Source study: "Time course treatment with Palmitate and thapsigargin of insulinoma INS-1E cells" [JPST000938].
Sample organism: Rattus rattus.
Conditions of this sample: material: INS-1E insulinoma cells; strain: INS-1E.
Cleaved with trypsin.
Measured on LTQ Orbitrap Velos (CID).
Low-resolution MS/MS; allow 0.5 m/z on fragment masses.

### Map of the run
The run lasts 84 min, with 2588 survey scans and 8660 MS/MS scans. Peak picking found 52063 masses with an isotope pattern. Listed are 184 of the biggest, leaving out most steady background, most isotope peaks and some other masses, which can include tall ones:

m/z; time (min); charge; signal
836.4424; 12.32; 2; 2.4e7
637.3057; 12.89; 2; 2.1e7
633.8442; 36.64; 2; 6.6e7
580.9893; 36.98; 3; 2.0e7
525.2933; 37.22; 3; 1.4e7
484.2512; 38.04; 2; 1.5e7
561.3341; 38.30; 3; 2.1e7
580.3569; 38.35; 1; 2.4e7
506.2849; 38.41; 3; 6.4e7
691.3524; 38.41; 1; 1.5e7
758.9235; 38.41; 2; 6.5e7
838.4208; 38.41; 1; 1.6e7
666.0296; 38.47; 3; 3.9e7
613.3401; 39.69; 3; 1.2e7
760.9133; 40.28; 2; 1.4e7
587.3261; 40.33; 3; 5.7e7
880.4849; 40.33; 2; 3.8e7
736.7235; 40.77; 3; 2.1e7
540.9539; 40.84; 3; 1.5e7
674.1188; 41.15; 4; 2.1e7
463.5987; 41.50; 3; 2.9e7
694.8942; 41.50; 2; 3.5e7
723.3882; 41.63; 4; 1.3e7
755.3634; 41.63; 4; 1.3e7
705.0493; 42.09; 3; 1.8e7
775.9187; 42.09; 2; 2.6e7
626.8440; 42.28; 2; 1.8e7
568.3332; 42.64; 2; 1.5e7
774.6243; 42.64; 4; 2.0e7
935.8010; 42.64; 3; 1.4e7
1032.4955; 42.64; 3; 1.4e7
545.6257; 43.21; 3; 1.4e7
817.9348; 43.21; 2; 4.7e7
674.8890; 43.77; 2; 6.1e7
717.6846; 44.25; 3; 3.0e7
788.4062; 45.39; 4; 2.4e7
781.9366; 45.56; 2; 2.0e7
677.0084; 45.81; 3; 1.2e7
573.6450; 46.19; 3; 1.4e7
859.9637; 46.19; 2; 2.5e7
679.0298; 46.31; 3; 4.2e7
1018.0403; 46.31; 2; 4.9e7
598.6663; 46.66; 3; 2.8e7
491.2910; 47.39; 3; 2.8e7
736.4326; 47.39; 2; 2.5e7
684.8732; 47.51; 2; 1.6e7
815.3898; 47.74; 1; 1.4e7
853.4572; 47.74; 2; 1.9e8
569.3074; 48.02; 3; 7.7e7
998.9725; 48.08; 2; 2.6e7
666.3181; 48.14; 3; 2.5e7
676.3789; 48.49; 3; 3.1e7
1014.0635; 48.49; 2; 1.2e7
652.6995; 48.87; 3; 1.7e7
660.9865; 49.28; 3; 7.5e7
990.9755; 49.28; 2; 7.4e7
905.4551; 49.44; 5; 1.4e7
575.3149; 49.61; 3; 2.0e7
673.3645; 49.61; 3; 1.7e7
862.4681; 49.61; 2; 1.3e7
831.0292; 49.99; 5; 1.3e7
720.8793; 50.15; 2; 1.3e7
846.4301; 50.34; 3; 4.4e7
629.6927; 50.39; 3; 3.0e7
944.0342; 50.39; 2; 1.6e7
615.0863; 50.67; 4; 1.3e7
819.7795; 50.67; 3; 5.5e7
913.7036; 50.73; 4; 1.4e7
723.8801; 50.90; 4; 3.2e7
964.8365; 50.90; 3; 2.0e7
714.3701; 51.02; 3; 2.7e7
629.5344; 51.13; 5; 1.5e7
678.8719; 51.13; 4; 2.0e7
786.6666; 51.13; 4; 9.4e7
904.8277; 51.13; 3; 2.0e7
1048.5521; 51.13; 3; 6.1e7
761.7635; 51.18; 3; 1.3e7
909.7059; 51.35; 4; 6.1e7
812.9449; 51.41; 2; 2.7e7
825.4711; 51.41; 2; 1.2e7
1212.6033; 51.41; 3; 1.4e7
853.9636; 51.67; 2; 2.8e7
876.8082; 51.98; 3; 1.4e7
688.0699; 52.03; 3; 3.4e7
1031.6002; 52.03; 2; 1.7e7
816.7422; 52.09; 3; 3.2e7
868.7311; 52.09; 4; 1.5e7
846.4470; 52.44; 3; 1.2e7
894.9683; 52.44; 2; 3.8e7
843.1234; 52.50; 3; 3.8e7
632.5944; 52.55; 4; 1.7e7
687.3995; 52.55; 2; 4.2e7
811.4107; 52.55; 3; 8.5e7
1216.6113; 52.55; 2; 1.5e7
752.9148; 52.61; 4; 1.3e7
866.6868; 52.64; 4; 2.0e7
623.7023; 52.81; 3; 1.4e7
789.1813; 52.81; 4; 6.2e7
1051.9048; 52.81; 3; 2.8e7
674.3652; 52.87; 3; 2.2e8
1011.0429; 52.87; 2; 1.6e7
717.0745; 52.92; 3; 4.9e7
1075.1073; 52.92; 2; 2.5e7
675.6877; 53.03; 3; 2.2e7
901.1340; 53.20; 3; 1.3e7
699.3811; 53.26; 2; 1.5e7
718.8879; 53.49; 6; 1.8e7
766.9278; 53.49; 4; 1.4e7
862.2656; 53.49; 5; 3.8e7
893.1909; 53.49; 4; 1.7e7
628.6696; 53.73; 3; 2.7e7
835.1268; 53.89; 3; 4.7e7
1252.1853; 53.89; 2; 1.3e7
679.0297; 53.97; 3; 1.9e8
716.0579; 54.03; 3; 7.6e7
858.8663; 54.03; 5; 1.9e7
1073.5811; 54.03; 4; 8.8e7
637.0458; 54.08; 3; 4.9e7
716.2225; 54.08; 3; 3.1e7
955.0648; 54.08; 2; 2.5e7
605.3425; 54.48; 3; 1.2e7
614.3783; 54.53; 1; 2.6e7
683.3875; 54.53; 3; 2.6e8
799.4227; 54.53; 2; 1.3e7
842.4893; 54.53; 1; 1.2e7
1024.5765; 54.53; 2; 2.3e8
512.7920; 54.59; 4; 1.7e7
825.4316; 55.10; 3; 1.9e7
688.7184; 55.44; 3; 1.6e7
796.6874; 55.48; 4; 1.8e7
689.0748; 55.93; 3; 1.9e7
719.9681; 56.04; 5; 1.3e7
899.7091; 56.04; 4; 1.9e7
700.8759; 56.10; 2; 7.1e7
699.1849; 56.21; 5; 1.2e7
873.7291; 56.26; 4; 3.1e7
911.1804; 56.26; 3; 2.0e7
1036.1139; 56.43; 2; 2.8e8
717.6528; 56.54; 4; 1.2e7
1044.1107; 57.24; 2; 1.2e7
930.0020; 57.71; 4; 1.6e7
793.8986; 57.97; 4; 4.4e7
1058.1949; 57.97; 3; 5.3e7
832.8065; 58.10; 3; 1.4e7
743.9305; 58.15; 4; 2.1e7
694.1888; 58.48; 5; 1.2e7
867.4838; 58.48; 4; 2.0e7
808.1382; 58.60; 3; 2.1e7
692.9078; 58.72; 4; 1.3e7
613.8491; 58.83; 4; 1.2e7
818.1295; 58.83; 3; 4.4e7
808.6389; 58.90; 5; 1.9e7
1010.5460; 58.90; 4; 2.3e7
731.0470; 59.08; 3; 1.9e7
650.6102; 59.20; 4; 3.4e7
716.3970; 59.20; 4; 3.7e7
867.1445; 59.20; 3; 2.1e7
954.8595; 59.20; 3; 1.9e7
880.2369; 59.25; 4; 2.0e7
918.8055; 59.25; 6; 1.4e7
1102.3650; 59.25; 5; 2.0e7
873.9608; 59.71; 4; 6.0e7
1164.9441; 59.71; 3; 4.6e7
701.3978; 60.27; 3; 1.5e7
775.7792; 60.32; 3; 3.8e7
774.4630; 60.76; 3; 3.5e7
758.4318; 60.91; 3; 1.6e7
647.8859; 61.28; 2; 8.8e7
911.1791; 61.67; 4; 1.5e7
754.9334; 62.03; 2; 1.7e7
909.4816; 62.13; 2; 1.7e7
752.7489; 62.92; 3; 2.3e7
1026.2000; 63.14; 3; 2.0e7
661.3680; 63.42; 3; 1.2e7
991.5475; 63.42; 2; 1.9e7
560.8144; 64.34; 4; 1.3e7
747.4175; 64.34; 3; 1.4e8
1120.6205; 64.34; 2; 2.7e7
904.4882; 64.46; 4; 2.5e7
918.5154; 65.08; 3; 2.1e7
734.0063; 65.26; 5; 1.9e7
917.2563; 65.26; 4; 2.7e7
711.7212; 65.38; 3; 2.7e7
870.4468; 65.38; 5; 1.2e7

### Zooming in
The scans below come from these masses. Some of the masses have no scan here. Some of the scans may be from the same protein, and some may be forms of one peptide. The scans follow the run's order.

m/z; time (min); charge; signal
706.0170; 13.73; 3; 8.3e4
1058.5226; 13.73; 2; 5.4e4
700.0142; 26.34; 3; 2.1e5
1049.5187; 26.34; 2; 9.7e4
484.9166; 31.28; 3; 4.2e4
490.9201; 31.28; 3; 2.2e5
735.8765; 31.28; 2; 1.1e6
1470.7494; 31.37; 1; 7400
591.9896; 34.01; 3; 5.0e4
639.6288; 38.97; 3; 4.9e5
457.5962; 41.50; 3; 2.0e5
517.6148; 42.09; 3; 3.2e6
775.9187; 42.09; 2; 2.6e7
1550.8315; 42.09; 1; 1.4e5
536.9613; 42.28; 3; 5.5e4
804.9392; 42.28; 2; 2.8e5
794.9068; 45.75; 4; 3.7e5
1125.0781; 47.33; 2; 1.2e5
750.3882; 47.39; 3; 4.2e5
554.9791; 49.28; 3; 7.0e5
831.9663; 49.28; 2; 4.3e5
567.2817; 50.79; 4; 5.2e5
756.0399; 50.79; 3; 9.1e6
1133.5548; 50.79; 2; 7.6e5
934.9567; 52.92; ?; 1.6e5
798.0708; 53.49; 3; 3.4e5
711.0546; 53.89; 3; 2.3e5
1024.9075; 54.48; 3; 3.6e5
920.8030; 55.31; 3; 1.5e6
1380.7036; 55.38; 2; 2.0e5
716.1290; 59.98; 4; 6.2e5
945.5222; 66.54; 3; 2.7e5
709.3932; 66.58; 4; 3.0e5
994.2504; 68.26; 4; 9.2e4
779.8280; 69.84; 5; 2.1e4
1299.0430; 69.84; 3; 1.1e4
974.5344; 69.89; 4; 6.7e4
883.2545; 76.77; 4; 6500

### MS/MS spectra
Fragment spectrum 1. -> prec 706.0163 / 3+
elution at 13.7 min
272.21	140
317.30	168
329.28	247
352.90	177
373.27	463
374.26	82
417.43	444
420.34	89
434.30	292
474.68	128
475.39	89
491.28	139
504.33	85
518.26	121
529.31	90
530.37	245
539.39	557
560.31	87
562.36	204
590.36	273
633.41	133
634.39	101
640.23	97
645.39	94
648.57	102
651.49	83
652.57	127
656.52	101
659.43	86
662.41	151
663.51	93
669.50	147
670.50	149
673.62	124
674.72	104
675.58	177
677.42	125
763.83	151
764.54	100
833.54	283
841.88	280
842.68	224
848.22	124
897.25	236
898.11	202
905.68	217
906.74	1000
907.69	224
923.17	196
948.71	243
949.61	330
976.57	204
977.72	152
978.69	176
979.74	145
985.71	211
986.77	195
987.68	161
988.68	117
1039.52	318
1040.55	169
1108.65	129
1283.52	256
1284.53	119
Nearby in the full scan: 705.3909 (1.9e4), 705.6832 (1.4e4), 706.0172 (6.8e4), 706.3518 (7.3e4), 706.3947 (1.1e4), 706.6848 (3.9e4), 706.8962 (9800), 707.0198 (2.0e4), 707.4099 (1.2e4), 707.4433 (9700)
Call: (itraq8)-EGVSC(cam)SDEDEK(itraq8)PR, probability 99%
Protein: BRCA2-interacting transcriptional repressor EMSY (Emsy, A0A8I6AMY7, Rattus norvegicus)
Matched peaks: y2 (272.21) | y3++ (352.90) | y4++ (417.43) | b1 (434.30) | b2 (491.28) | y6++ (539.39) | a3 (562.36) | b3 (590.36) | b9-H2O++ (633.41) | b4-H2O (659.43) | b4 (677.42) | y10++ (763.83) | y4 (833.54) | y12++ (841.88) | b11++ (923.17) | y5 (948.71) | b7 (1039.52) | b7 M+1 (1040.55) | b9 (1283.52) | b9 M+1 (1284.53)

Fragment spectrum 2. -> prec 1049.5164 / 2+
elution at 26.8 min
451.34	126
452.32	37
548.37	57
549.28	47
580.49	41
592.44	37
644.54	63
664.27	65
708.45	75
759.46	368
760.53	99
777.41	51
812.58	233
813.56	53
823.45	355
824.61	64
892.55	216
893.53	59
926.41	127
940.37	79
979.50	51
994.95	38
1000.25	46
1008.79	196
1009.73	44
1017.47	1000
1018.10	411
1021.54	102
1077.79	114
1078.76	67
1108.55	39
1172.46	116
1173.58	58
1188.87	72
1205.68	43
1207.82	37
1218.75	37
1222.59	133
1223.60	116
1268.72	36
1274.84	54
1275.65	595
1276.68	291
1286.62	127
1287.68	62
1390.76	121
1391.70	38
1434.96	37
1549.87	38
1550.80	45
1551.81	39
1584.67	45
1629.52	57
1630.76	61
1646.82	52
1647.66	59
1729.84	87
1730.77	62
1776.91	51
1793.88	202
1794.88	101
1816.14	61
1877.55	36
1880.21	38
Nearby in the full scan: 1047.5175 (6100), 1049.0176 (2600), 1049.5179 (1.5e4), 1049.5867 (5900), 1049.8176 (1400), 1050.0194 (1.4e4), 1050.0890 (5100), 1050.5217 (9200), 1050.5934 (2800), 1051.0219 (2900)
Call: (itraq8)-M(ox)QQN(deam)GYENPTYK(itraq8), probability 99%
Protein: Amyloid-beta precursor protein (App, P08592, Rattus norvegicus)
Matched peaks: y1 (451.34) | b1 (452.32) | b2 (580.49) | b3 (708.45) | y4 (812.58) | y4 M+1 (813.56) | b4 (823.45) | b4 M+1 (824.61) | y5 (926.41) | b7 (1172.46) | b7 M+1 (1173.58) | y7 (1218.75) | b8-H2O (1268.72) | y8 (1275.65) | y8 M+1 (1276.68) | b8 (1286.62) | b8 M+1 (1287.68) | y9 (1390.76) | y9 M+1 (1391.70) | y11 (1646.82) | b11 (1647.66)

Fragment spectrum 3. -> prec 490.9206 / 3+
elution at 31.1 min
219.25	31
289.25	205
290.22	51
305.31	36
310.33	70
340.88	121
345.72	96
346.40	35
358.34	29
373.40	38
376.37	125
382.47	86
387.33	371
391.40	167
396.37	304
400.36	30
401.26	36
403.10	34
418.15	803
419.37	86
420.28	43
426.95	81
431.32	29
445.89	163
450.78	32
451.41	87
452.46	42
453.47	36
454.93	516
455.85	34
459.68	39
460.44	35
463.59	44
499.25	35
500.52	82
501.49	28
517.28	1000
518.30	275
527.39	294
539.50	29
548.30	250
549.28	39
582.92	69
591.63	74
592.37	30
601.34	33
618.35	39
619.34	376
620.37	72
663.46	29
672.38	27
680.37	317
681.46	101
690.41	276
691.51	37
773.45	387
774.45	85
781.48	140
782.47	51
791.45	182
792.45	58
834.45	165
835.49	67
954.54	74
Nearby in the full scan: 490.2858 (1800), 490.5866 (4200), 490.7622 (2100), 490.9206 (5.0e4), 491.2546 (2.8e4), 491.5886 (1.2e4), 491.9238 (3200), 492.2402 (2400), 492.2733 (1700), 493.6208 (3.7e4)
Call: (itraq8)-ADGAATYVENR, probability 99%
Protein: sphingosine kinase (Sphk2, A6JB73, Rattus norvegicus)
Matched peaks: y2 (289.25) | y5++ (340.88) | b5++ (345.72) | b1 (376.37) | y6-H2O++ (382.47) | b6-H2O++ (387.33) | y6++ (391.40) | b6++ (396.37) | y3 (418.15) | y7++ (426.95) | y4-H2O (499.25) | y4 (517.28) | y4 M+1 (518.30) | b8++ (527.39) | b3 or y10++ (548.30) | b4-H2O (601.34) | b4 (619.34) | b4 M+1 (620.37) | b5-H2O (672.38) | y5 (680.37) | y5 M+1 (681.46) | b5 (690.41) | b5 M+1 (691.51) | b6-H2O (773.45) | b6-H2O M+1 (774.45) | y6 (781.48) | y6 M+1 (782.47) | b6 (791.45) | b6 M+1 (792.45) | y7-H2O (834.45) | y7-H2O M+1 (835.49) | b7 (954.54)

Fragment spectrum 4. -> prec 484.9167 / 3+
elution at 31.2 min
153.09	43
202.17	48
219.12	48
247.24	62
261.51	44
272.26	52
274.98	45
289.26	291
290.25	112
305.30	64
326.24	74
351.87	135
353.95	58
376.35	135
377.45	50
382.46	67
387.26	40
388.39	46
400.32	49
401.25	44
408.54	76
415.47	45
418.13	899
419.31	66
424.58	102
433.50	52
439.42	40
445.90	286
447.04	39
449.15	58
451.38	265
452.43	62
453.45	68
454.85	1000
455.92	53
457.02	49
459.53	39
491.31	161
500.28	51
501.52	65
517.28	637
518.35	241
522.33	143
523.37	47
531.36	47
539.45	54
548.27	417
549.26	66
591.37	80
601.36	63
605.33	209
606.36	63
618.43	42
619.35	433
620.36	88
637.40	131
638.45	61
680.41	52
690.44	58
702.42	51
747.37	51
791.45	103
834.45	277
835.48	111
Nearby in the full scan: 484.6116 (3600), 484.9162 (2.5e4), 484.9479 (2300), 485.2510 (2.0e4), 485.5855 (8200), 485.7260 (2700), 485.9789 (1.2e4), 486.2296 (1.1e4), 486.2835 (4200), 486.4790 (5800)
Against scan 3, this peptide measures about 18.01 Da lighter. Recurring here: that scan's b1, b4, b5, y2, y3, y4 and y5. Shifted by that mass, divided by the ion's charge: that scan's b6++ to 387.26.
Call: (itraq8)-ADGAAT(-h2o)YVENR, probability 90%
Protein: sphingosine kinase (Sphk2, A6JB73, Rattus norvegicus)
Matched peaks: y2 (289.26) | b1 (376.35) | b1 M+1 (377.45) | b6++ (387.26) | y3 (418.13) | y3 M+1 (419.31) | y8++ (453.45) | b2 (491.31) | y4-NH3 (500.28) | y4 (517.28) | y10++ (539.45) | b3 (548.27) | b3 M+1 (549.26) | b4-H2O (601.36) | b4 (619.35) | b4 M+1 (620.36) | y5 (680.41) | b5 (690.44) | y7 (834.45) | y7 M+1 (835.48)

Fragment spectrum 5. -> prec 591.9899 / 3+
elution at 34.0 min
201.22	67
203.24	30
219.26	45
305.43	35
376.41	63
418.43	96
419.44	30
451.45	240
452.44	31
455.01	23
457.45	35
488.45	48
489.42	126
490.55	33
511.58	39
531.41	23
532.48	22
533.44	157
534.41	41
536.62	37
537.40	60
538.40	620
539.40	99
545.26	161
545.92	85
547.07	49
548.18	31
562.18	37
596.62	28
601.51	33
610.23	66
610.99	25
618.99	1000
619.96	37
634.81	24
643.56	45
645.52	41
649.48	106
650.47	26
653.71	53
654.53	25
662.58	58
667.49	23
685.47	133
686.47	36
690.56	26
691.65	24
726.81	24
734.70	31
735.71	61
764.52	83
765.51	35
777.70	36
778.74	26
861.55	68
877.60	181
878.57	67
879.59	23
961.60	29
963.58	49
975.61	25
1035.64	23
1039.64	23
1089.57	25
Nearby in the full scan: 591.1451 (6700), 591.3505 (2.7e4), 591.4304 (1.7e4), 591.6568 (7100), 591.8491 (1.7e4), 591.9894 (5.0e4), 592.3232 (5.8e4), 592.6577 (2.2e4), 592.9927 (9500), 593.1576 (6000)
Call: (itraq8)-AIEENNNFSK(itraq8), probability 50% / (itraq8)-ALEENNNFSK(itraq8), probability 50%
Protein: Stathmin (Stmn1, P13668, Rattus norvegicus) (or a close relative)
Matched peaks (top candidate): b1 (376.41) | y1 (451.45) | y1 M+1 (452.44) | y5++ (457.45) | b6++ (488.45) | b2 (489.42) | b2 M+1 (490.55) | y2 (538.40) | y2 M+1 (539.40) | b7++ (545.26) | b8++ (618.99) | y8++ (643.56) | y3-H2O (667.49) | y3 (685.47) | y3 M+1 (686.47) | b5 (861.55) | b6 (975.61) | b7 (1089.57)

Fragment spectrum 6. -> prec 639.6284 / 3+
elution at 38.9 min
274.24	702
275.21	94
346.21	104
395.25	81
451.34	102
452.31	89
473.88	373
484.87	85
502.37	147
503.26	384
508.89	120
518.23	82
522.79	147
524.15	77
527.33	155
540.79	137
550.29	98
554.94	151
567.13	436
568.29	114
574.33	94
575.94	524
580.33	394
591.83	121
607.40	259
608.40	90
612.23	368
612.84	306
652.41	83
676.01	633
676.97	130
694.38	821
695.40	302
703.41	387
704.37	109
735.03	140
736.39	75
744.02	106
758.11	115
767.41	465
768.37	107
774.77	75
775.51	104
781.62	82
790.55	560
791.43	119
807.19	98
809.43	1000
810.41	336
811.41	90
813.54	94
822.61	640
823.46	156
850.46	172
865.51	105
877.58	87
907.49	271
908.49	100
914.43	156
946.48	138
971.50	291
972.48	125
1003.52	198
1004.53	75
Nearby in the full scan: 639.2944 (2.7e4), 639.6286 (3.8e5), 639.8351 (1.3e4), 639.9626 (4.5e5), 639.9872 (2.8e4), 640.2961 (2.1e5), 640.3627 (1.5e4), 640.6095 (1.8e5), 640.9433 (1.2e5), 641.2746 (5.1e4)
Call: (itraq8)-M(ox)DAEFGHDSGFEVR, probability 99%
Protein: Amyloid-beta precursor protein (App, P08592, Rattus norvegicus)
Matched peaks: y2 (274.24) | y8++ (473.88) | y9++ (502.37) | y4 (550.29) | b7++ (554.94) | y10++ (575.94) | y5 (607.40) | y5 M+1 (608.40) | b8++ (612.23) | y12++ (676.01) | y6 (694.38) | y6 M+1 (695.40) | b11++ (758.11) | b4 (767.41) | b4 M+1 (768.37) | y7 (809.43) | y7 M+1 (810.41) | b12-H2O++ (813.54) | b12++ (822.61) | b5 (914.43) | y8 (946.48) | b6 (971.50) | b6 M+1 (972.48) | y9 (1003.52) | y9 M+1 (1004.53)

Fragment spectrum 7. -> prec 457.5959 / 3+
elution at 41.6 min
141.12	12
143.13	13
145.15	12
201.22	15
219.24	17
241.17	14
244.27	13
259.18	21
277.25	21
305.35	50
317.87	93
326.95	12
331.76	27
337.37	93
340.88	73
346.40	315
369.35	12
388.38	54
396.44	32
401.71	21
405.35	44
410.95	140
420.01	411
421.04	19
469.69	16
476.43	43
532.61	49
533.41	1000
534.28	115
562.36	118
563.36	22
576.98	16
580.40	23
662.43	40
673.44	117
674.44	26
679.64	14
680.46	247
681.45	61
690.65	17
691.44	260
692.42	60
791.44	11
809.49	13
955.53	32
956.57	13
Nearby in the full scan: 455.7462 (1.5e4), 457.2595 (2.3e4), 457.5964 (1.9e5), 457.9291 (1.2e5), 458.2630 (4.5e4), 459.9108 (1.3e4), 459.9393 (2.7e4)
Call: (itraq8)-GAEQTEK(itraq8), probability 90%
Protein: Zinc finger and BTB domain-containing protein 17 (Zbtb17, F7FQA4, Rattus norvegicus)
Matched peaks: b3 (562.36) | y2 (580.40) | b4-NH3 (673.44) | b4-NH3 M+1 (674.44) | y4 (809.49)

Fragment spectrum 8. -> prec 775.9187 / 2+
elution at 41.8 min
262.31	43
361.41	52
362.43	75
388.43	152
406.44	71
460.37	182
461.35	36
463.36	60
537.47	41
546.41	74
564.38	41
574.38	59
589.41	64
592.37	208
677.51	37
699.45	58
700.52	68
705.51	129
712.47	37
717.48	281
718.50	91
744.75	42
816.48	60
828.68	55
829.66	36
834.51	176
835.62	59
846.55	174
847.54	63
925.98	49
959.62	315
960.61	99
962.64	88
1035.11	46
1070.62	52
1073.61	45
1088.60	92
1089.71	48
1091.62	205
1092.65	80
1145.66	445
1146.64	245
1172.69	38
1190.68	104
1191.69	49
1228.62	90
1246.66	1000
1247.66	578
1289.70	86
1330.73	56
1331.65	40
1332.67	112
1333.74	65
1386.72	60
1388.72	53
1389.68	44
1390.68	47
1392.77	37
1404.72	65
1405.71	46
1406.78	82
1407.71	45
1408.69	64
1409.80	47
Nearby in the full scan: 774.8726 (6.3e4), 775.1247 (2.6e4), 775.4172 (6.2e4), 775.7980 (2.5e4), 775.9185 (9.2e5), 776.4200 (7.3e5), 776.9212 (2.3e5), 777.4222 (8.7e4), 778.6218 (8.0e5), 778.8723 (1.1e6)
Call: (itraq8)-TGELEQEVVSR, probability 99%
Protein: Drebrin-like protein (Dbnl, Q9JHL4, Rattus norvegicus)
Matched peaks: y2 (262.31) | y3 (361.41) | b1 (406.44) | y4 (460.37) | y4 M+1 (461.35) | b2 (463.36) | a3 (564.38) | b3-H2O (574.38) | y5 (589.41) | b3 (592.37) | a4 (677.51) | y6-H2O (699.45) | y6-NH3 (700.52) | b4 (705.51) | y6 (717.48) | y6 M+1 (718.50) | b5-H2O (816.48) | b5 (834.51) | b5 M+1 (835.62) | y7 (846.55) | y7 M+1 (847.54) | y8 (959.62) | y8 M+1 (960.61) | b6 (962.64) | y9-H2O (1070.62) | b7-H2O (1073.61) | y9 (1088.60) | y9 M+1 (1089.71) | b7 (1091.62) | b7 M+1 (1092.65) | y10 (1145.66) | y10 M+1 (1146.64) | b8-H2O (1172.69) | b8 (1190.68) | b8 M+1 (1191.69) | b9 (1289.70)

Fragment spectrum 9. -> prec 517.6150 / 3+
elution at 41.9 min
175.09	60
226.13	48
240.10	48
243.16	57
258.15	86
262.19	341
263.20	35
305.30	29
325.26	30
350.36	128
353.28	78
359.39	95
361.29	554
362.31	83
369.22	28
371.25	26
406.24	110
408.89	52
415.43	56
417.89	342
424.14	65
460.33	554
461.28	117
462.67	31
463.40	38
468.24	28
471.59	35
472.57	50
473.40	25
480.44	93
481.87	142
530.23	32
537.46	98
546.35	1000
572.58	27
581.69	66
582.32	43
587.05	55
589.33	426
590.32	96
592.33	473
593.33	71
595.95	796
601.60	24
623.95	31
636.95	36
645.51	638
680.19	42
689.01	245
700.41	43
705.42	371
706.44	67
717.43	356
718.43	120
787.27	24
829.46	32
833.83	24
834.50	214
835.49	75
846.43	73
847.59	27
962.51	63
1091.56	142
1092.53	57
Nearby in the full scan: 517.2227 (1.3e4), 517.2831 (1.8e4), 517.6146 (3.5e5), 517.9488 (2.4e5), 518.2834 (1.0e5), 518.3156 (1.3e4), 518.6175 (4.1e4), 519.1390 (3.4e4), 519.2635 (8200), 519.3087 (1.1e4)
The same neutral mass as scan 8, in a different charge state and at about the same time. Shared peaks include that scan's b6, b7, y2, y3, y4, y5, y6 and y7.
Call: (itraq8)-TGELEQEVVSR, probability 99%
Protein: Drebrin-like protein (Dbnl, Q9JHL4, Rattus norvegicus)
Matched peaks: y1 (175.09) | y2 (262.19) | y6-H2O++ (350.36) | y6++ (359.39) | y3 (361.29) | y3 M+1 (362.31) | b1 (406.24) | b5++ (417.89) | y4 (460.33) | y4 M+1 (461.28) | b2 (463.40) | y8++ (480.44) | b6++ (481.87) | b7-H2O++ (537.46) | b7++ (546.35) | y5 (589.33) | y5 M+1 (590.32) | b3 (592.33) | b3 M+1 (593.33) | b8++ (595.95) | b9++ (645.51) | b10++ (689.01) | y6-NH3 (700.41) | b4 (705.42) | b4 M+1 (706.44) | y6 (717.43) | y6 M+1 (718.43) | y7-NH3 (829.46) | b5 (834.50) | b5 M+1 (835.49) | y7 (846.43) | y7 M+1 (847.59) | b6 (962.51) | b7 (1091.56) | b7 M+1 (1092.53)

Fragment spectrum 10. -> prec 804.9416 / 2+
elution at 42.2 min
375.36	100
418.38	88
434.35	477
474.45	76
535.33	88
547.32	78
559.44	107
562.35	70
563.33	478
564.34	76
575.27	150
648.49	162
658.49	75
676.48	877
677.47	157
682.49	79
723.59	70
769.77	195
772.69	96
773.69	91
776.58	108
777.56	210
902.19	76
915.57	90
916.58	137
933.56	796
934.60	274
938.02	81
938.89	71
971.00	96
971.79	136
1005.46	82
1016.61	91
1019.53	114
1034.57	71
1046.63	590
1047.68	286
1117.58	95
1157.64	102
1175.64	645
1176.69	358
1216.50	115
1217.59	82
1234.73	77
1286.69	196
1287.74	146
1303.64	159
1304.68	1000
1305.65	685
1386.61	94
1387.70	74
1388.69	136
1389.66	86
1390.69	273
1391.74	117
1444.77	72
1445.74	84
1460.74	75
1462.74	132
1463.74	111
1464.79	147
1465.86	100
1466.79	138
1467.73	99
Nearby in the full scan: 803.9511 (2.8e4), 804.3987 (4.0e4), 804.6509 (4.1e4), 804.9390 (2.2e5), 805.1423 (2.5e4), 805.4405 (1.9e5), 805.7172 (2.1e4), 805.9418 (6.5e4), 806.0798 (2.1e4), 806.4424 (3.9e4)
Call: (itraq8)-EELQETTVSLR, probability 99%
Protein: Kinesin family member 20B (Kif20b, A0A8I6AFD4, Rattus norvegicus)
Matched peaks: y3 (375.36) | b1 (434.35) | y4 (474.45) | a2 (535.33) | b2 (563.33) | b2 M+1 (564.34) | y5 (575.27) | a3 (648.49) | y6 or b3 (676.48) | a4 (776.58) | b5-H2O or y8-H2O (915.57) | b5-NH3 or y8-NH3 (916.58) | y8 (933.56) | y8 M+1 (934.60) | b6-H2O (1016.61) | b6 (1034.57) | y9 (1046.63) | y9 M+1 (1047.68) | b7-H2O (1117.58) | y10-H2O (1157.64) | y10 (1175.64) | y10 M+1 (1176.69) | b8 (1234.73) | b9-H2O (1303.64) | b9-NH3 (1304.68) | b9-NH3 M+1 (1305.65)

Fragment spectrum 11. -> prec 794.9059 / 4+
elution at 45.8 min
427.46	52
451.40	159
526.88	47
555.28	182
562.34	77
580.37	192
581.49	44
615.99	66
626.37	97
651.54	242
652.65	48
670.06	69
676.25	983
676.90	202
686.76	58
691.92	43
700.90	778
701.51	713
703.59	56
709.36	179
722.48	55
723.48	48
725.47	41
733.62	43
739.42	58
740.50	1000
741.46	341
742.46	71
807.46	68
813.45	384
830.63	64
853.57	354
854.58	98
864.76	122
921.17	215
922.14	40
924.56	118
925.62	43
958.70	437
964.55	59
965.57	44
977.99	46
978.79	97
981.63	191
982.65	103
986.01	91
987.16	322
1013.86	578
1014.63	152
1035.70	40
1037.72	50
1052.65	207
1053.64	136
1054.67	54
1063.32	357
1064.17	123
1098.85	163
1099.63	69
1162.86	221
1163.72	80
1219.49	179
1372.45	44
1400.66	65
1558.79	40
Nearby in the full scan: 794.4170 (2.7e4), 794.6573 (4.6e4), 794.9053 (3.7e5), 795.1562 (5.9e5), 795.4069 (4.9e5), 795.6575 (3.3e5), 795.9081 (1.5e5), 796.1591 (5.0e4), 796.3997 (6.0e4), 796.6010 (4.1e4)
Call: (itraq8)-TASQTHDGQAVPDDINAVAQIC(cam)EK(itraq8), probability 99%
Protein: Telomere-associated protein RIF1 (Rif1, A0A8I6AHX2, Rattus norvegicus)
Matched peaks: y4++ (427.46) | y1 (451.40) | y6++ (526.88) | y2-H2O (562.34) | y2 (580.37) | y2 M+1 (581.49) | b9++ (615.99) | b10++ (651.54) | b11++ (700.90) | y3-H2O (722.48) | y10++ (725.47) | y3 (740.50) | y3 M+1 (741.46) | y4 (853.57) | y4 M+1 (854.58) | b14++ (864.76) | b15++ (921.17) | y23+++ (924.56) | y5-NH3 (964.55) | y5-NH3 M+1 (965.57) | b16++ (977.99) | y5 (981.63) | y5 M+1 (982.65) | b17++ (1013.86) | y6-NH3 (1035.70) | y6 (1052.65) | y6 M+1 (1053.64) | b18++ (1063.32) | b19++ (1098.85) | b20++ (1162.86) | b21++ (1219.49) | b11 (1400.66)

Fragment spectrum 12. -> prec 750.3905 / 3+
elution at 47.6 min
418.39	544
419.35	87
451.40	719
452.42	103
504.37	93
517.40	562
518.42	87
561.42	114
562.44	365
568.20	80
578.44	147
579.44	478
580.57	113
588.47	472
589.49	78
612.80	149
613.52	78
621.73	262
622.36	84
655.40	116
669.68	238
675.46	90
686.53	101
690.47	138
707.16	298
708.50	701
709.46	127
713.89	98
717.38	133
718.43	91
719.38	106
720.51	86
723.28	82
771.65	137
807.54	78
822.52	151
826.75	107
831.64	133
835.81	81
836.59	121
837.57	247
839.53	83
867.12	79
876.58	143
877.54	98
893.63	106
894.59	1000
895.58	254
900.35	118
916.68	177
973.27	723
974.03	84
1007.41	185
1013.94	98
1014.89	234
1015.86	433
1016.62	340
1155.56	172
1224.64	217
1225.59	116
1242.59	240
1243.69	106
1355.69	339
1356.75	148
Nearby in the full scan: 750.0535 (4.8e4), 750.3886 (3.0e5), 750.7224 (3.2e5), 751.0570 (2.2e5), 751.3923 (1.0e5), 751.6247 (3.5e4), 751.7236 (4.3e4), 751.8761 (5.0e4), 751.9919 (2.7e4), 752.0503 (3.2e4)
Call: (itraq8)-IVASM(ox)W(diox)DSLGEEQK(itraq8), probability 90%
Protein: TOX high mobility group box family member 3 (Tox3, B7SBD2, Rattus norvegicus) (or a close relative)
Matched peaks: b1 (418.39) | b1 M+1 (419.35) | y1 (451.40) | y1 M+1 (452.42) | y6++ (504.37) | b2 (517.40) | b2 M+1 (518.42) | y2-H2O (561.42) | y2-NH3 (562.44) | b7++ (578.44) | y2 (579.44) | y2 M+1 (580.57) | b3 (588.47) | b3 M+1 (589.49) | b4 (675.46) | y3-H2O (690.47) | b10++ (707.16) | y3 (708.50) | y3 M+1 (709.46) | b11++ (771.65) | b5 (822.52) | y11++ (831.64) | y4 (837.57) | y12++ (867.12) | y5 (894.59) | y5 M+1 (895.58) | y13++ (916.68) | b7 (1155.56) | b8-H2O (1224.64) | b8-H2O M+1 (1225.59) | b8 (1242.59) | b8 M+1 (1243.69) | b9 (1355.69) | b9 M+1 (1356.75)

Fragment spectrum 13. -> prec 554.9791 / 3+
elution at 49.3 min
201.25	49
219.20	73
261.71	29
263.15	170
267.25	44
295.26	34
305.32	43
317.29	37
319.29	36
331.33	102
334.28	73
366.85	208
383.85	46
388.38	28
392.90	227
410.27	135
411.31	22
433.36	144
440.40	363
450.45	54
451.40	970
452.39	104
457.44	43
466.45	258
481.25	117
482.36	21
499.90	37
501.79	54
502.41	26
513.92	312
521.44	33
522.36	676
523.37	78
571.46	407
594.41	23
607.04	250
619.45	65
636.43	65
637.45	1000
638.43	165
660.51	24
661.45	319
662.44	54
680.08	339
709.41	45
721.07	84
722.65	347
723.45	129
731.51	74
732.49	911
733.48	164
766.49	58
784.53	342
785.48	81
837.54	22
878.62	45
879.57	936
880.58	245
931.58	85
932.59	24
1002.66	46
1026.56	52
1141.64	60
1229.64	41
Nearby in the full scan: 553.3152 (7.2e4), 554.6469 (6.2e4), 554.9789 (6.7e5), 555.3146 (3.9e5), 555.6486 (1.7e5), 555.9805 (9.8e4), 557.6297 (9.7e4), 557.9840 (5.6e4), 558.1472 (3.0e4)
Call: (itraq8)-QDIAFFDAK(itraq8), probability 99%
Protein: Mitochondrial potassium channel ATP-binding subunit (Abcb8, Q5RKI8, Rattus norvegicus)
Matched peaks: y2++ (261.71) | y3++ (319.29) | b3++ (331.33) | b4++ (366.85) | y4-H2O++ (383.85) | y4++ (392.90) | b1 (433.36) | b5++ (440.40) | y1 (451.40) | y1 M+1 (452.39) | y5-H2O++ (457.44) | y5++ (466.45) | y6++ (501.79) | b6++ (513.92) | y2 (522.36) | y2 M+1 (523.37) | b7++ (571.46) | b8++ or y8-H2O++ (607.04) | y3-H2O (619.45) | y3 (637.45) | y3 M+1 (638.43) | b3 (661.45) | b3 M+1 (662.44) | b4 (732.49) | b4 M+1 (733.48) | y4-H2O (766.49) | y4 (784.53) | y4 M+1 (785.48) | b5 (879.57) | b5 M+1 (880.58) | y5 (931.58) | y5 M+1 (932.59) | y6 (1002.66) | b6 (1026.56) | b7 (1141.64)

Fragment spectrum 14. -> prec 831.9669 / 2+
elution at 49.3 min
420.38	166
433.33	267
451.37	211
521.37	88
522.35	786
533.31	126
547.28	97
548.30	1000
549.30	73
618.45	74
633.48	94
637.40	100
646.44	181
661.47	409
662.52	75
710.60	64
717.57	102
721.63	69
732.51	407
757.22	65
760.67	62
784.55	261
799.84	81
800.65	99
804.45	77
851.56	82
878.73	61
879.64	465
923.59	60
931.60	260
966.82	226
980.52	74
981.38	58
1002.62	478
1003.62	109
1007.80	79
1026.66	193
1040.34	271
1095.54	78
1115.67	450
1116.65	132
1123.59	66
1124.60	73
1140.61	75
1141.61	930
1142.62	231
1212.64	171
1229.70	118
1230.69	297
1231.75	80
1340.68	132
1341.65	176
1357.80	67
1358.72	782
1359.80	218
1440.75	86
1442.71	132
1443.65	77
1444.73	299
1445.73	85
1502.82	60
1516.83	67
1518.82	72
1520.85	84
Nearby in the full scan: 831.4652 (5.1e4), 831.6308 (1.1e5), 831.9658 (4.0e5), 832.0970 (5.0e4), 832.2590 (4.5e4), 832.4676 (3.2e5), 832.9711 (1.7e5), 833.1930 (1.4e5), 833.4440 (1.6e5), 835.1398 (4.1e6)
Same neutral mass as scan 13, in a different charge state and at about the same time. The peaks in common include scan 13's b6, b7, y1, y2, y3, y4, y5 and y6.
Call: (itraq8)-QDIAFFDAK(itraq8), probability 99%
Protein: Mitochondrial potassium channel ATP-binding subunit (Abcb8, Q5RKI8, Rattus norvegicus)
Matched peaks: b1 (433.33) | y1 (451.37) | y2 (522.35) | b2 (548.30) | b2 M+1 (549.30) | a3 (633.48) | y3 (637.40) | b3 (661.47) | b3 M+1 (662.52) | b4 (732.51) | y4 (784.55) | a5 (851.56) | b5 (879.64) | y5 (931.60) | y6 (1002.62) | y6 M+1 (1003.62) | b6 (1026.66) | y7 (1115.67) | y7 M+1 (1116.65) | b7-H2O (1123.59) | b7-NH3 (1124.60) | b7 (1141.61) | b7 M+1 (1142.62) | b8 (1212.64) | y8 (1230.69) | y8 M+1 (1231.75)

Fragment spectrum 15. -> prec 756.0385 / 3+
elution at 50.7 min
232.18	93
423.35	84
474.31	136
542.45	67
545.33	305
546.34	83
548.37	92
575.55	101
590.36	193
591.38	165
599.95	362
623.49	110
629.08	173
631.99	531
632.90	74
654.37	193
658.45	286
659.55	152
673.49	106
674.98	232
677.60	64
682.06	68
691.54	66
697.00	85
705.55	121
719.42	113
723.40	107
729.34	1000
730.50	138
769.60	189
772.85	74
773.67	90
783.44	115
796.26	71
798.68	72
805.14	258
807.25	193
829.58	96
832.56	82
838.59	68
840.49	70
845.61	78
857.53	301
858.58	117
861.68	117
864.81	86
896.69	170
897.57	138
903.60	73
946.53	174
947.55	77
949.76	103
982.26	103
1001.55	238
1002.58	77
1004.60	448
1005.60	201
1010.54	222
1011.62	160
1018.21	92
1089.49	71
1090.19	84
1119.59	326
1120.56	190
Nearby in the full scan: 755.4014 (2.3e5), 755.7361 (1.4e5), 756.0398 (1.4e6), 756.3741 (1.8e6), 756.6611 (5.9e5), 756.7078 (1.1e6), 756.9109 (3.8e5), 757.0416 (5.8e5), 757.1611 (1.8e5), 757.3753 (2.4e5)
Call: (itraq8)-SM(ox)DELNHDFQALALEGR, probability 99%
Protein: Pumilio homolog 1 (Pum1, A6ISP6, Rattus norvegicus)
Matched peaks: y2 (232.18) | y4 (474.31) | y5 (545.33) | y5 M+1 (546.34) | y11++ (629.08) | b8++ (631.99) | b3 (654.37) | y6 (658.45) | y6 M+1 (659.55) | b9++ (705.55) | y7 (729.34) | y7 M+1 (730.50) | b10++ (769.60) | b4 (783.44) | b11++ (805.14) | y14++ (807.25) | y8-NH3 (840.49) | y8 (857.53) | y8 M+1 (858.58) | b12++ (861.68) | y15++ (864.81) | y9 (1004.60) | y9 M+1 (1005.60) | b6 (1010.54) | b6 M+1 (1011.62) | b15++ (1018.21) | y10 (1119.59) | y10 M+1 (1120.56)

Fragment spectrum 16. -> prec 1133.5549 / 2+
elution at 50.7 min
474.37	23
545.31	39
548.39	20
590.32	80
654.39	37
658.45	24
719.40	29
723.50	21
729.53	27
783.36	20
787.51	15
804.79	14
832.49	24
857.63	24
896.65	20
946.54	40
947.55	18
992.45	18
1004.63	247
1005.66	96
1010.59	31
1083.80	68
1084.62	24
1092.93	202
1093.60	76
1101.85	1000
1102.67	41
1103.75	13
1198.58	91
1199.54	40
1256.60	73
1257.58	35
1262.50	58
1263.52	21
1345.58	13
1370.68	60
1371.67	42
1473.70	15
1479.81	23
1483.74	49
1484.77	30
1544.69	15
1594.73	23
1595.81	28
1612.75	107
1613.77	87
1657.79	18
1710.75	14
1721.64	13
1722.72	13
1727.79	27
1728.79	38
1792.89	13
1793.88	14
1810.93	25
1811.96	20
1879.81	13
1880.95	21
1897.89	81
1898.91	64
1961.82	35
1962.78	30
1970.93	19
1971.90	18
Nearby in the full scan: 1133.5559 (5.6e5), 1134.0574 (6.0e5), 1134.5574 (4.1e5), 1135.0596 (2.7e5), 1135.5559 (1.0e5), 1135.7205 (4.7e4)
The same neutral mass as scan 15, at another charge and at about the same time. Recurring here: scan 15's b3, b4, b6, y4, y5, y6, y7 and y9.
Call: (itraq8)-SM(ox)DELNHDFQALALEGR, probability 99%
Protein: Pumilio homolog 1 (Pum1, A6ISP6, Rattus norvegicus)
Matched peaks: y4 (474.37) | y5 (545.31) | b3 (654.39) | y6 (658.45) | y7 (729.53) | b4 (783.36) | b6-H2O (992.45) | y9 (1004.63) | y9 M+1 (1005.66) | b6 (1010.59) | y11 (1256.60) | y11 M+1 (1257.58) | b8 (1262.50) | b8 M+1 (1263.52) | y12 (1370.68) | y12 M+1 (1371.67) | y13 (1483.74) | y13 M+1 (1484.77) | y14-H2O (1594.73) | y14-NH3 (1595.81) | y14 (1612.75) | y14 M+1 (1613.77) | y15 (1727.79) | b13 (1792.89) | b13 M+1 (1793.88)

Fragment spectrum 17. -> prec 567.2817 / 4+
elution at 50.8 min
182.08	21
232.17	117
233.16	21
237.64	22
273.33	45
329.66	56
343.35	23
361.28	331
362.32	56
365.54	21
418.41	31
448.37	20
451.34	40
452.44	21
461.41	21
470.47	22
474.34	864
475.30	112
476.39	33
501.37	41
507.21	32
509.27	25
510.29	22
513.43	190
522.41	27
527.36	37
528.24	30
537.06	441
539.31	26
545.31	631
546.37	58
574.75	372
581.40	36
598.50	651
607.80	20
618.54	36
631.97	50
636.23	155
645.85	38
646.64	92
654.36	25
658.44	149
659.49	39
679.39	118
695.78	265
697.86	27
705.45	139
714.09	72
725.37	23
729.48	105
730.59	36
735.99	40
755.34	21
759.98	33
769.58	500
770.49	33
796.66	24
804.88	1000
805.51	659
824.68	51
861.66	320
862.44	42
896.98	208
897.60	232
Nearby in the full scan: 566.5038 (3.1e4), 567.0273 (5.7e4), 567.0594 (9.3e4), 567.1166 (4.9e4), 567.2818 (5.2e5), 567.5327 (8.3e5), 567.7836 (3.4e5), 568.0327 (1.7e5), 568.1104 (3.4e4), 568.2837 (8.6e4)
Same neutral mass as scan 16, at another charge and at about the same time. Shared peaks include scan 16's b3, y4, y5, y6 and y7.
Call: (itraq8)-SM(ox)DELNHDFQALALEGR, probability 99%
Protein: Pumilio homolog 1 (Pum1, A6ISP6, Rattus norvegicus)
Matched peaks: y2 (232.17) | y3 (361.28) | y3 M+1 (362.32) | y4 (474.34) | y4 M+1 (475.30) | y5-H2O (527.36) | b2 (539.31) | y5 (545.31) | y5 M+1 (546.37) | b8++ (631.97) | b3 (654.36) | y6 (658.44) | y6 M+1 (659.49) | b9++ (705.45) | y7 (729.48) | y7 M+1 (730.59) | b10++ (769.58) | b11++ (804.88) | b12++ (861.66) | b13++ (896.98)

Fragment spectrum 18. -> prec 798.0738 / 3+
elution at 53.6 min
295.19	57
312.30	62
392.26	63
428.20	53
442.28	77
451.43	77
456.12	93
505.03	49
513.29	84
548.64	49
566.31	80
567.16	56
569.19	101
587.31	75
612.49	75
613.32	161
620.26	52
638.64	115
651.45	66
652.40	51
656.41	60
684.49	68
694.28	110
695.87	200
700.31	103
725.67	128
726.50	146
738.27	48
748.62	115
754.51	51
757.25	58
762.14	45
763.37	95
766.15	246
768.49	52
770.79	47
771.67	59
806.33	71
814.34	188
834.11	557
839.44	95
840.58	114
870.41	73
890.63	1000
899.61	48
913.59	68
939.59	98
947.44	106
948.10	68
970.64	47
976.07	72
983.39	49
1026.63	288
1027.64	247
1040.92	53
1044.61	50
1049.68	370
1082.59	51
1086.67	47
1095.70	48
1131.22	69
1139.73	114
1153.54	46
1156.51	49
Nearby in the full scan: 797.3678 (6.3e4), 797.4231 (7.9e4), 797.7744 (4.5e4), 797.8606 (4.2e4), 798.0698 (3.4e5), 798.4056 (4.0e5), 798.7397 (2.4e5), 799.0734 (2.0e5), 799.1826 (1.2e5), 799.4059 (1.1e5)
Call: (itraq8)-ARPITSEESDYLINGM(ox)YL, probability 99%
Protein: Low-density lipoprotein receptor-related protein 11 (Lrp11, F1M753, Rattus norvegicus)
Matched peaks: y2 (295.19) | y3 (442.28) | b3-NH3 (612.49) | y5 (613.32) | b9++ (638.64) | b10++ (695.87) | y6 (726.50) | b12++ (834.11) | y7 (839.44) | b13++ (890.63) | b6-NH3 (913.59) | b14++ (947.44) | b15++ (976.07) | b16++ (1049.68) | b17++ (1131.22)

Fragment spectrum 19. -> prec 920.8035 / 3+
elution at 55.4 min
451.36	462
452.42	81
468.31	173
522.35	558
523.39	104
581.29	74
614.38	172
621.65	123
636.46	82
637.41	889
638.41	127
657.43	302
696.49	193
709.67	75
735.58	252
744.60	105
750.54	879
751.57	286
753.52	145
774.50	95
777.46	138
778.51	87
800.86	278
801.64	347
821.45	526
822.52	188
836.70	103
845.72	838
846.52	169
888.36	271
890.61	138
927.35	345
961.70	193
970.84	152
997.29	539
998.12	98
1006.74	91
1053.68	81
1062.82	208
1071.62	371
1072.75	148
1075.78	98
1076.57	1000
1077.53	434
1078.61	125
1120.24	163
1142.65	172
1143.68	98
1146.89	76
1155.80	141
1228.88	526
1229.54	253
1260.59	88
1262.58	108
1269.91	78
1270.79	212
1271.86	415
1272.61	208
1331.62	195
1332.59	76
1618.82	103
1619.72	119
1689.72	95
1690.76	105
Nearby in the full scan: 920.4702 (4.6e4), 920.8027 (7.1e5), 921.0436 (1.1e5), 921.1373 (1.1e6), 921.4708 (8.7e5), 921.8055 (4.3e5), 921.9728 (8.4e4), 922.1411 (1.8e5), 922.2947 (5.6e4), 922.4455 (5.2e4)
Call: (itraq8)-YLDGYC(cam)PSASSLAYSALDAK(itraq8), probability 99%
Protein: Transmembrane protein 215 (Tmem215, D3ZI94, Rattus norvegicus)
Matched peaks: y1 (451.36) | y1 M+1 (452.42) | b1 (468.31) | y2 (522.35) | y2 M+1 (523.39) | b2 (581.29) | y3 (637.41) | y3 M+1 (638.41) | b3 (696.49) | b10++ (709.67) | b11-H2O++ (744.60) | y4 (750.54) | y4 M+1 (751.57) | b4 or b11++ (753.52) | b12-H2O++ (800.86) | y5 (821.45) | y5 M+1 (822.52) | b13++ (845.72) | y6-H2O (890.61) | b14++ (927.35) | b15-H2O++ (961.70) | b15++ (970.84) | b16-H2O++ (997.29) | b17-H2O++ or y7-H2O (1053.68) | b17++ (1062.82) | y7 (1071.62) | y7 M+1 (1072.75) | b6 (1076.57) | b6 M+1 (1077.53) | b18++ (1120.24) | y8 (1142.65) | y8 M+1 (1143.68) | b19++ (1155.80) | b8 (1260.59) | b9 (1331.62) | b9 M+1 (1332.59) | b12 (1618.82) | b12 M+1 (1619.72) | b13 (1689.72) | b13 M+1 (1690.76)

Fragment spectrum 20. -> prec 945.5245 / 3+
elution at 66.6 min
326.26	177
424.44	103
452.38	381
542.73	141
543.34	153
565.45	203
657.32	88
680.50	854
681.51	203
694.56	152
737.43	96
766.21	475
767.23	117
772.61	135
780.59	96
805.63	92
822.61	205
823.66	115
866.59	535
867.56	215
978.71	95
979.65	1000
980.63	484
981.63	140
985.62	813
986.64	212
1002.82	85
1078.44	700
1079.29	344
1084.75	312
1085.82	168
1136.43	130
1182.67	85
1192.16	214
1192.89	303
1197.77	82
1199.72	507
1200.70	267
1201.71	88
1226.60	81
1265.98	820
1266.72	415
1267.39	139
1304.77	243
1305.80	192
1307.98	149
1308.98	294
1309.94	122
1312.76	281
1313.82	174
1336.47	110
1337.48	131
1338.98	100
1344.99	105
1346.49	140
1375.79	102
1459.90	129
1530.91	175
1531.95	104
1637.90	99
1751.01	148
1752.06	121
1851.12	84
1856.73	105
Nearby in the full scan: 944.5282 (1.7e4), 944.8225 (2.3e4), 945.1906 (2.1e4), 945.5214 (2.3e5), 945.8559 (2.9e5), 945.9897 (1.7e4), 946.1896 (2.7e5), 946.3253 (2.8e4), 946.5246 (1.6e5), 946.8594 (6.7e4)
Call: (itraq8)-FLDGELPLDAFIDVYQSK(itraq8)R, probability 99%
Protein: VPS37B subunit of ESCRT-I (Vps37b, A0A8I6ACY9, Rattus norvegicus)
Matched peaks: a1 (424.44) | b1 (452.38) | b2 (565.45) | y14+++ or y8++ (657.32) | b3 (680.50) | b3 M+1 (681.51) | y3 (694.56) | b4 (737.43) | y10++ (766.21) | y4-NH3 (805.63) | y4 (822.61) | b5 (866.59) | b5 M+1 (867.56) | b6 (979.65) | b6 M+1 (980.63) | y5 (985.62) | y5 M+1 (986.64) | y16++ (1078.44) | y6 (1084.75) | y6 M+1 (1085.82) | y18++ (1192.16) | y7 (1199.72) | y7 M+1 (1200.70) | b9 (1304.77) | b9 M+1 (1305.80) | y8 (1312.76) | y8 M+1 (1313.82) | b10 (1375.79) | y9 (1459.90) | y10 (1530.91) | y10 M+1 (1531.95) | b13 (1751.01) | b13 M+1 (1752.06)

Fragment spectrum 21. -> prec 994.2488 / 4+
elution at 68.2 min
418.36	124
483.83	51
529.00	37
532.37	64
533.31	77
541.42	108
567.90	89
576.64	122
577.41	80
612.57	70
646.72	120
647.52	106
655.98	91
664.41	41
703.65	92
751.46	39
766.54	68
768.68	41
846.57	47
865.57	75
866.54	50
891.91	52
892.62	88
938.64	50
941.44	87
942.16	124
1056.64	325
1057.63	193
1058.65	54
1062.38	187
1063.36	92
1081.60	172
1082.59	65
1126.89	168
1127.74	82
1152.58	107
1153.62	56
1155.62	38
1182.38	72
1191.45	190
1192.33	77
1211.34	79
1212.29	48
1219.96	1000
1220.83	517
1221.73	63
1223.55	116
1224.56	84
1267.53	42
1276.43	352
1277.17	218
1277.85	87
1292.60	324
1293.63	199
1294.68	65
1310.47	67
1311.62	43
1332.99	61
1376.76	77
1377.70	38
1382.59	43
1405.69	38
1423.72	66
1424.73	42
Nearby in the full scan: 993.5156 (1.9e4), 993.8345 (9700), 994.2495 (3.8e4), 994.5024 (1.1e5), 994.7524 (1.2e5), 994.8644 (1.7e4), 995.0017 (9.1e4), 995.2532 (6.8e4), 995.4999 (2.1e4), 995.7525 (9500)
Call: (itraq8)-LDW(diox)NTDAASLIGEELQVDFLDHVPLTTHNFAR, probability 90%
Protein: RAF proto-oncogene serine/threonine-protein kinase (Raf1, P11345, Rattus norvegicus)
Matched peaks: b1 (418.36) | y9++ (529.00) | b2 (533.31) | b6++ (541.42) | b9++ (655.98) | b3 (751.46) | y7 (846.57) | b4 (865.57) | b4 M+1 (866.54) | y16++ or y8-H2O (941.44) | y9 (1056.64) | y9 M+1 (1057.63) | y18++ (1062.38) | b6 (1081.60) | b6 M+1 (1082.59) | y19++ (1126.89) | b7 (1152.58) | b7 M+1 (1153.62) | y10 (1155.62) | y20++ (1191.45) | y21++ (1219.96) | b8 (1223.55) | b8 M+1 (1224.56) | y22++ (1276.43) | y11 (1292.60) | b10-H2O (1405.69) | b10 (1423.72) | b10 M+1 (1424.73)

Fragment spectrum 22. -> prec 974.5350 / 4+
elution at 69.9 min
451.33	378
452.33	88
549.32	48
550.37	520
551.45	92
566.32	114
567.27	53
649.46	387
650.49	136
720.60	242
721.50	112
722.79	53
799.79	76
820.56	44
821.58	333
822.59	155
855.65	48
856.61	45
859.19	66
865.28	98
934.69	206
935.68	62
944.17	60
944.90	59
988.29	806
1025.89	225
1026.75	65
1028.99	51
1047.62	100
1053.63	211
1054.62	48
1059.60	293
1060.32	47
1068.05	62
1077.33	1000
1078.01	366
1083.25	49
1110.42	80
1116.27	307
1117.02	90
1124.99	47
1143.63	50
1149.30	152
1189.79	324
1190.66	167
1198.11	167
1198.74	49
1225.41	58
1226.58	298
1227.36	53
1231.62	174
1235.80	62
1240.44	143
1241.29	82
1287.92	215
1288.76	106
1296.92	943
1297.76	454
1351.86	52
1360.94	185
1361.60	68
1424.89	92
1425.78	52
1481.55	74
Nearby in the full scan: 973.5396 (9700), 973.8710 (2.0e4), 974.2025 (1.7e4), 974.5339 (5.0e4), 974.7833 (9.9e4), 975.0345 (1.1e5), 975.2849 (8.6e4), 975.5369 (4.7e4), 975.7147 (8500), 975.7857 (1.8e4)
Call: (itraq8)-TEESSELSNYVIQVDHLETIQQLLTAVVK(itraq8), probability 99%
Protein: YEATS domain-containing protein 2 (Yeats2, A6JSC0, Rattus norvegicus)
Matched peaks: y1 (451.33) | y1 M+1 (452.33) | y2 (550.37) | y2 M+1 (551.45) | y3 (649.46) | y3 M+1 (650.49) | y4 (720.60) | y4 M+1 (721.50) | y5 (821.58) | y5 M+1 (822.59) | y6 (934.69) | y6 M+1 (935.68) | b16-H2O++ (1059.60) | y26+++ (1078.01) | b17-H2O++ (1116.27) | b17++ (1124.99) | b18++ (1189.79) | y19++ (1226.58) | b19++ (1240.44) | b20-H2O++ (1287.92) | b20++ (1296.92) | b21-H2O++ (1351.86) | b21++ (1360.94) | b22++ (1424.89) | b23++ (1481.55)

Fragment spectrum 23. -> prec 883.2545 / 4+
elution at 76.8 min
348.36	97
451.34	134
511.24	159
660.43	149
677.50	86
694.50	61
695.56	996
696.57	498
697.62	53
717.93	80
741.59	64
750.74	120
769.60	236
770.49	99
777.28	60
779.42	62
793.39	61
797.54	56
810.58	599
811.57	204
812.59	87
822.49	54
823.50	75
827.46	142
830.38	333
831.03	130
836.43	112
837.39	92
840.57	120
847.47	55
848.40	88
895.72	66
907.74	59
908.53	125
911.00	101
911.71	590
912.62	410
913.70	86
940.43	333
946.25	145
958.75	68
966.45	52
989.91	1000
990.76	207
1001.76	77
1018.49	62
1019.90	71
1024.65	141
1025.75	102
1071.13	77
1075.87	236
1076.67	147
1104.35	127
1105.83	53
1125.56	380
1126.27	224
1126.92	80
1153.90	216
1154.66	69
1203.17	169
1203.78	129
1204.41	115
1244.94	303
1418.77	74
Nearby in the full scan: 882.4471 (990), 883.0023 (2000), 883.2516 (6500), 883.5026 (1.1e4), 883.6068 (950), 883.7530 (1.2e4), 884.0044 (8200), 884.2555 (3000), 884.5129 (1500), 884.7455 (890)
Call: (itraq8)-C(cam)IVVEEGK(itraq8)EILVGDVGVTITDPFK(itraq8), probability 99%
Protein: Destrin (Dstn, Q7M0E3, Rattus norvegicus)
Matched peaks: y3++ (348.36) | y1 (451.34) | b3 (677.50) | y3 (695.56) | y3 M+1 (696.57) | y12++ (777.28) | y4 (810.58) | y4 M+1 (811.57) | y5 (911.71) | y5 M+1 (912.62) | b11++ (940.43) | b12++ (989.91) | b13++ (1018.49) | y6 (1024.65) | y6 M+1 (1025.75) | b14++ (1075.87) | y7 or b15++ (1125.56) | b16++ (1153.90) | b17++ (1203.17) | b18-H2O++ (1244.94)

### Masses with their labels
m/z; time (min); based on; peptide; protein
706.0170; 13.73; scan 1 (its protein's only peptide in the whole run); (itraq8)-EGVSC(cam)SDEDEK(itraq8)PR; Emsy (rests on one peptide)
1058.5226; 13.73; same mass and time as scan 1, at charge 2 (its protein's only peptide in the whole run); (itraq8)-EGVSC(cam)SDEDEK(itraq8)PR; Emsy (rests on one peptide)
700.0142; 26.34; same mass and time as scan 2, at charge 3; (itraq8)-M(ox)QQN(deam)GYENPTYK(itraq8); App
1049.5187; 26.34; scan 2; (itraq8)-M(ox)QQN(deam)GYENPTYK(itraq8); App
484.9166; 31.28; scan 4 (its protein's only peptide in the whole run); (itraq8)-ADGAAT(-h2o)YVENR; Sphk2 (rests on one peptide)
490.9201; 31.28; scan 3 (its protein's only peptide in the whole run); (itraq8)-ADGAATYVENR; Sphk2 (rests on one peptide)
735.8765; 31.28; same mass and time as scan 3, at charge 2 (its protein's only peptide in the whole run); (itraq8)-ADGAATYVENR; Sphk2 (rests on one peptide)
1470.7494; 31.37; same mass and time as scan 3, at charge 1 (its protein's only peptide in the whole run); (itraq8)-ADGAATYVENR; Sphk2 (rests on one peptide)
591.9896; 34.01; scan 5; (itraq8)-AIEENNNFSK(itraq8) (I or L uncertain); Stmn1 (or a close relative)
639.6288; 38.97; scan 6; (itraq8)-M(ox)DAEFGHDSGFEVR; App
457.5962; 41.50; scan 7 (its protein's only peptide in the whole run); (itraq8)-GAEQTEK(itraq8); Zbtb17 (rests on one peptide)
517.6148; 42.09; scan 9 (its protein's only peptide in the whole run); (itraq8)-TGELEQEVVSR; Dbnl (rests on one peptide)
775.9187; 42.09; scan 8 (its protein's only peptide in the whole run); (itraq8)-TGELEQEVVSR; Dbnl (rests on one peptide)
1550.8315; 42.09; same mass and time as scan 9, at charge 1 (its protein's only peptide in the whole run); (itraq8)-TGELEQEVVSR; Dbnl (rests on one peptide)
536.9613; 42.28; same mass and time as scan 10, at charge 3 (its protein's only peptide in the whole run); (itraq8)-EELQETTVSLR; Kif20b (rests on one peptide)
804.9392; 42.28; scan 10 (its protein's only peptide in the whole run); (itraq8)-EELQETTVSLR; Kif20b (rests on one peptide)
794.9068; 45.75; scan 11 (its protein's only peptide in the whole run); (itraq8)-TASQTHDGQAVPDDINAVAQIC(cam)EK(itraq8); Rif1 (rests on one peptide)
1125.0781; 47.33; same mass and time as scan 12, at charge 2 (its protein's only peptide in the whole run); (itraq8)-IVASM(ox)W(diox)DSLGEEQK(itraq8); Tox3 (or a close relative) (rests on one peptide)
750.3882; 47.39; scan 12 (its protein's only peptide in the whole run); (itraq8)-IVASM(ox)W(diox)DSLGEEQK(itraq8); Tox3 (or a close relative) (rests on one peptide)
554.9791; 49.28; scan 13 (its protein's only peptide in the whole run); (itraq8)-QDIAFFDAK(itraq8); Abcb8 (rests on one peptide)
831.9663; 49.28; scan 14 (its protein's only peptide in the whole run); (itraq8)-QDIAFFDAK(itraq8); Abcb8 (rests on one peptide)
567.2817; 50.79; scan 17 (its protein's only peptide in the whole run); (itraq8)-SM(ox)DELNHDFQALALEGR; Pum1 (rests on one peptide)
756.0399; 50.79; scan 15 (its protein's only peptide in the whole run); (itraq8)-SM(ox)DELNHDFQALALEGR; Pum1 (rests on one peptide)
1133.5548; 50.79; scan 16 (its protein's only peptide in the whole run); (itraq8)-SM(ox)DELNHDFQALALEGR; Pum1 (rests on one peptide)
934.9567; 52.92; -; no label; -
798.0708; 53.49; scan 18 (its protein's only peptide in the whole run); (itraq8)-ARPITSEESDYLINGM(ox)YL; Lrp11 (rests on one peptide)
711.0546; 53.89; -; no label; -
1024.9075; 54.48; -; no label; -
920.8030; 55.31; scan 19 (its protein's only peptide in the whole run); (itraq8)-YLDGYC(cam)PSASSLAYSALDAK(itraq8); Tmem215 (rests on one peptide)
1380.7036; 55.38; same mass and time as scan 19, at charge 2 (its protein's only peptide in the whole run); (itraq8)-YLDGYC(cam)PSASSLAYSALDAK(itraq8); Tmem215 (rests on one peptide)
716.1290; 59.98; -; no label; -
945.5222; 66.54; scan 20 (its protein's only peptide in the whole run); (itraq8)-FLDGELPLDAFIDVYQSK(itraq8)R; Vps37b (rests on one peptide)
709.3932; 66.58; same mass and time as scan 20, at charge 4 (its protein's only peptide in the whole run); (itraq8)-FLDGELPLDAFIDVYQSK(itraq8)R; Vps37b (rests on one peptide)
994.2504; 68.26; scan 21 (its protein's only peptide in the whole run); (itraq8)-LDW(diox)NTDAASLIGEELQVDFLDHVPLTTHNFAR; Raf1 (rests on one peptide)
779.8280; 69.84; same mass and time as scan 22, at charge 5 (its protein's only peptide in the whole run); (itraq8)-TEESSELSNYVIQVDHLETIQQLLTAVVK(itraq8); Yeats2 (rests on one peptide)
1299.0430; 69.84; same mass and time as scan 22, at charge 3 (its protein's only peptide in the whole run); (itraq8)-TEESSELSNYVIQVDHLETIQQLLTAVVK(itraq8); Yeats2 (rests on one peptide)
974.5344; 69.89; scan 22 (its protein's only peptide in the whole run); (itraq8)-TEESSELSNYVIQVDHLETIQQLLTAVVK(itraq8); Yeats2 (rests on one peptide)
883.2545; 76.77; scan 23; (itraq8)-C(cam)IVVEEGK(itraq8)EILVGDVGVTITDPFK(itraq8); Dstn

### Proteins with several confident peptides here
- Scans 2 and 6: 2 peptides of Amyloid-beta precursor protein (App, P08592, Rattus norvegicus). These scans cover residues 671-684 and 752-763 of its 770 residues.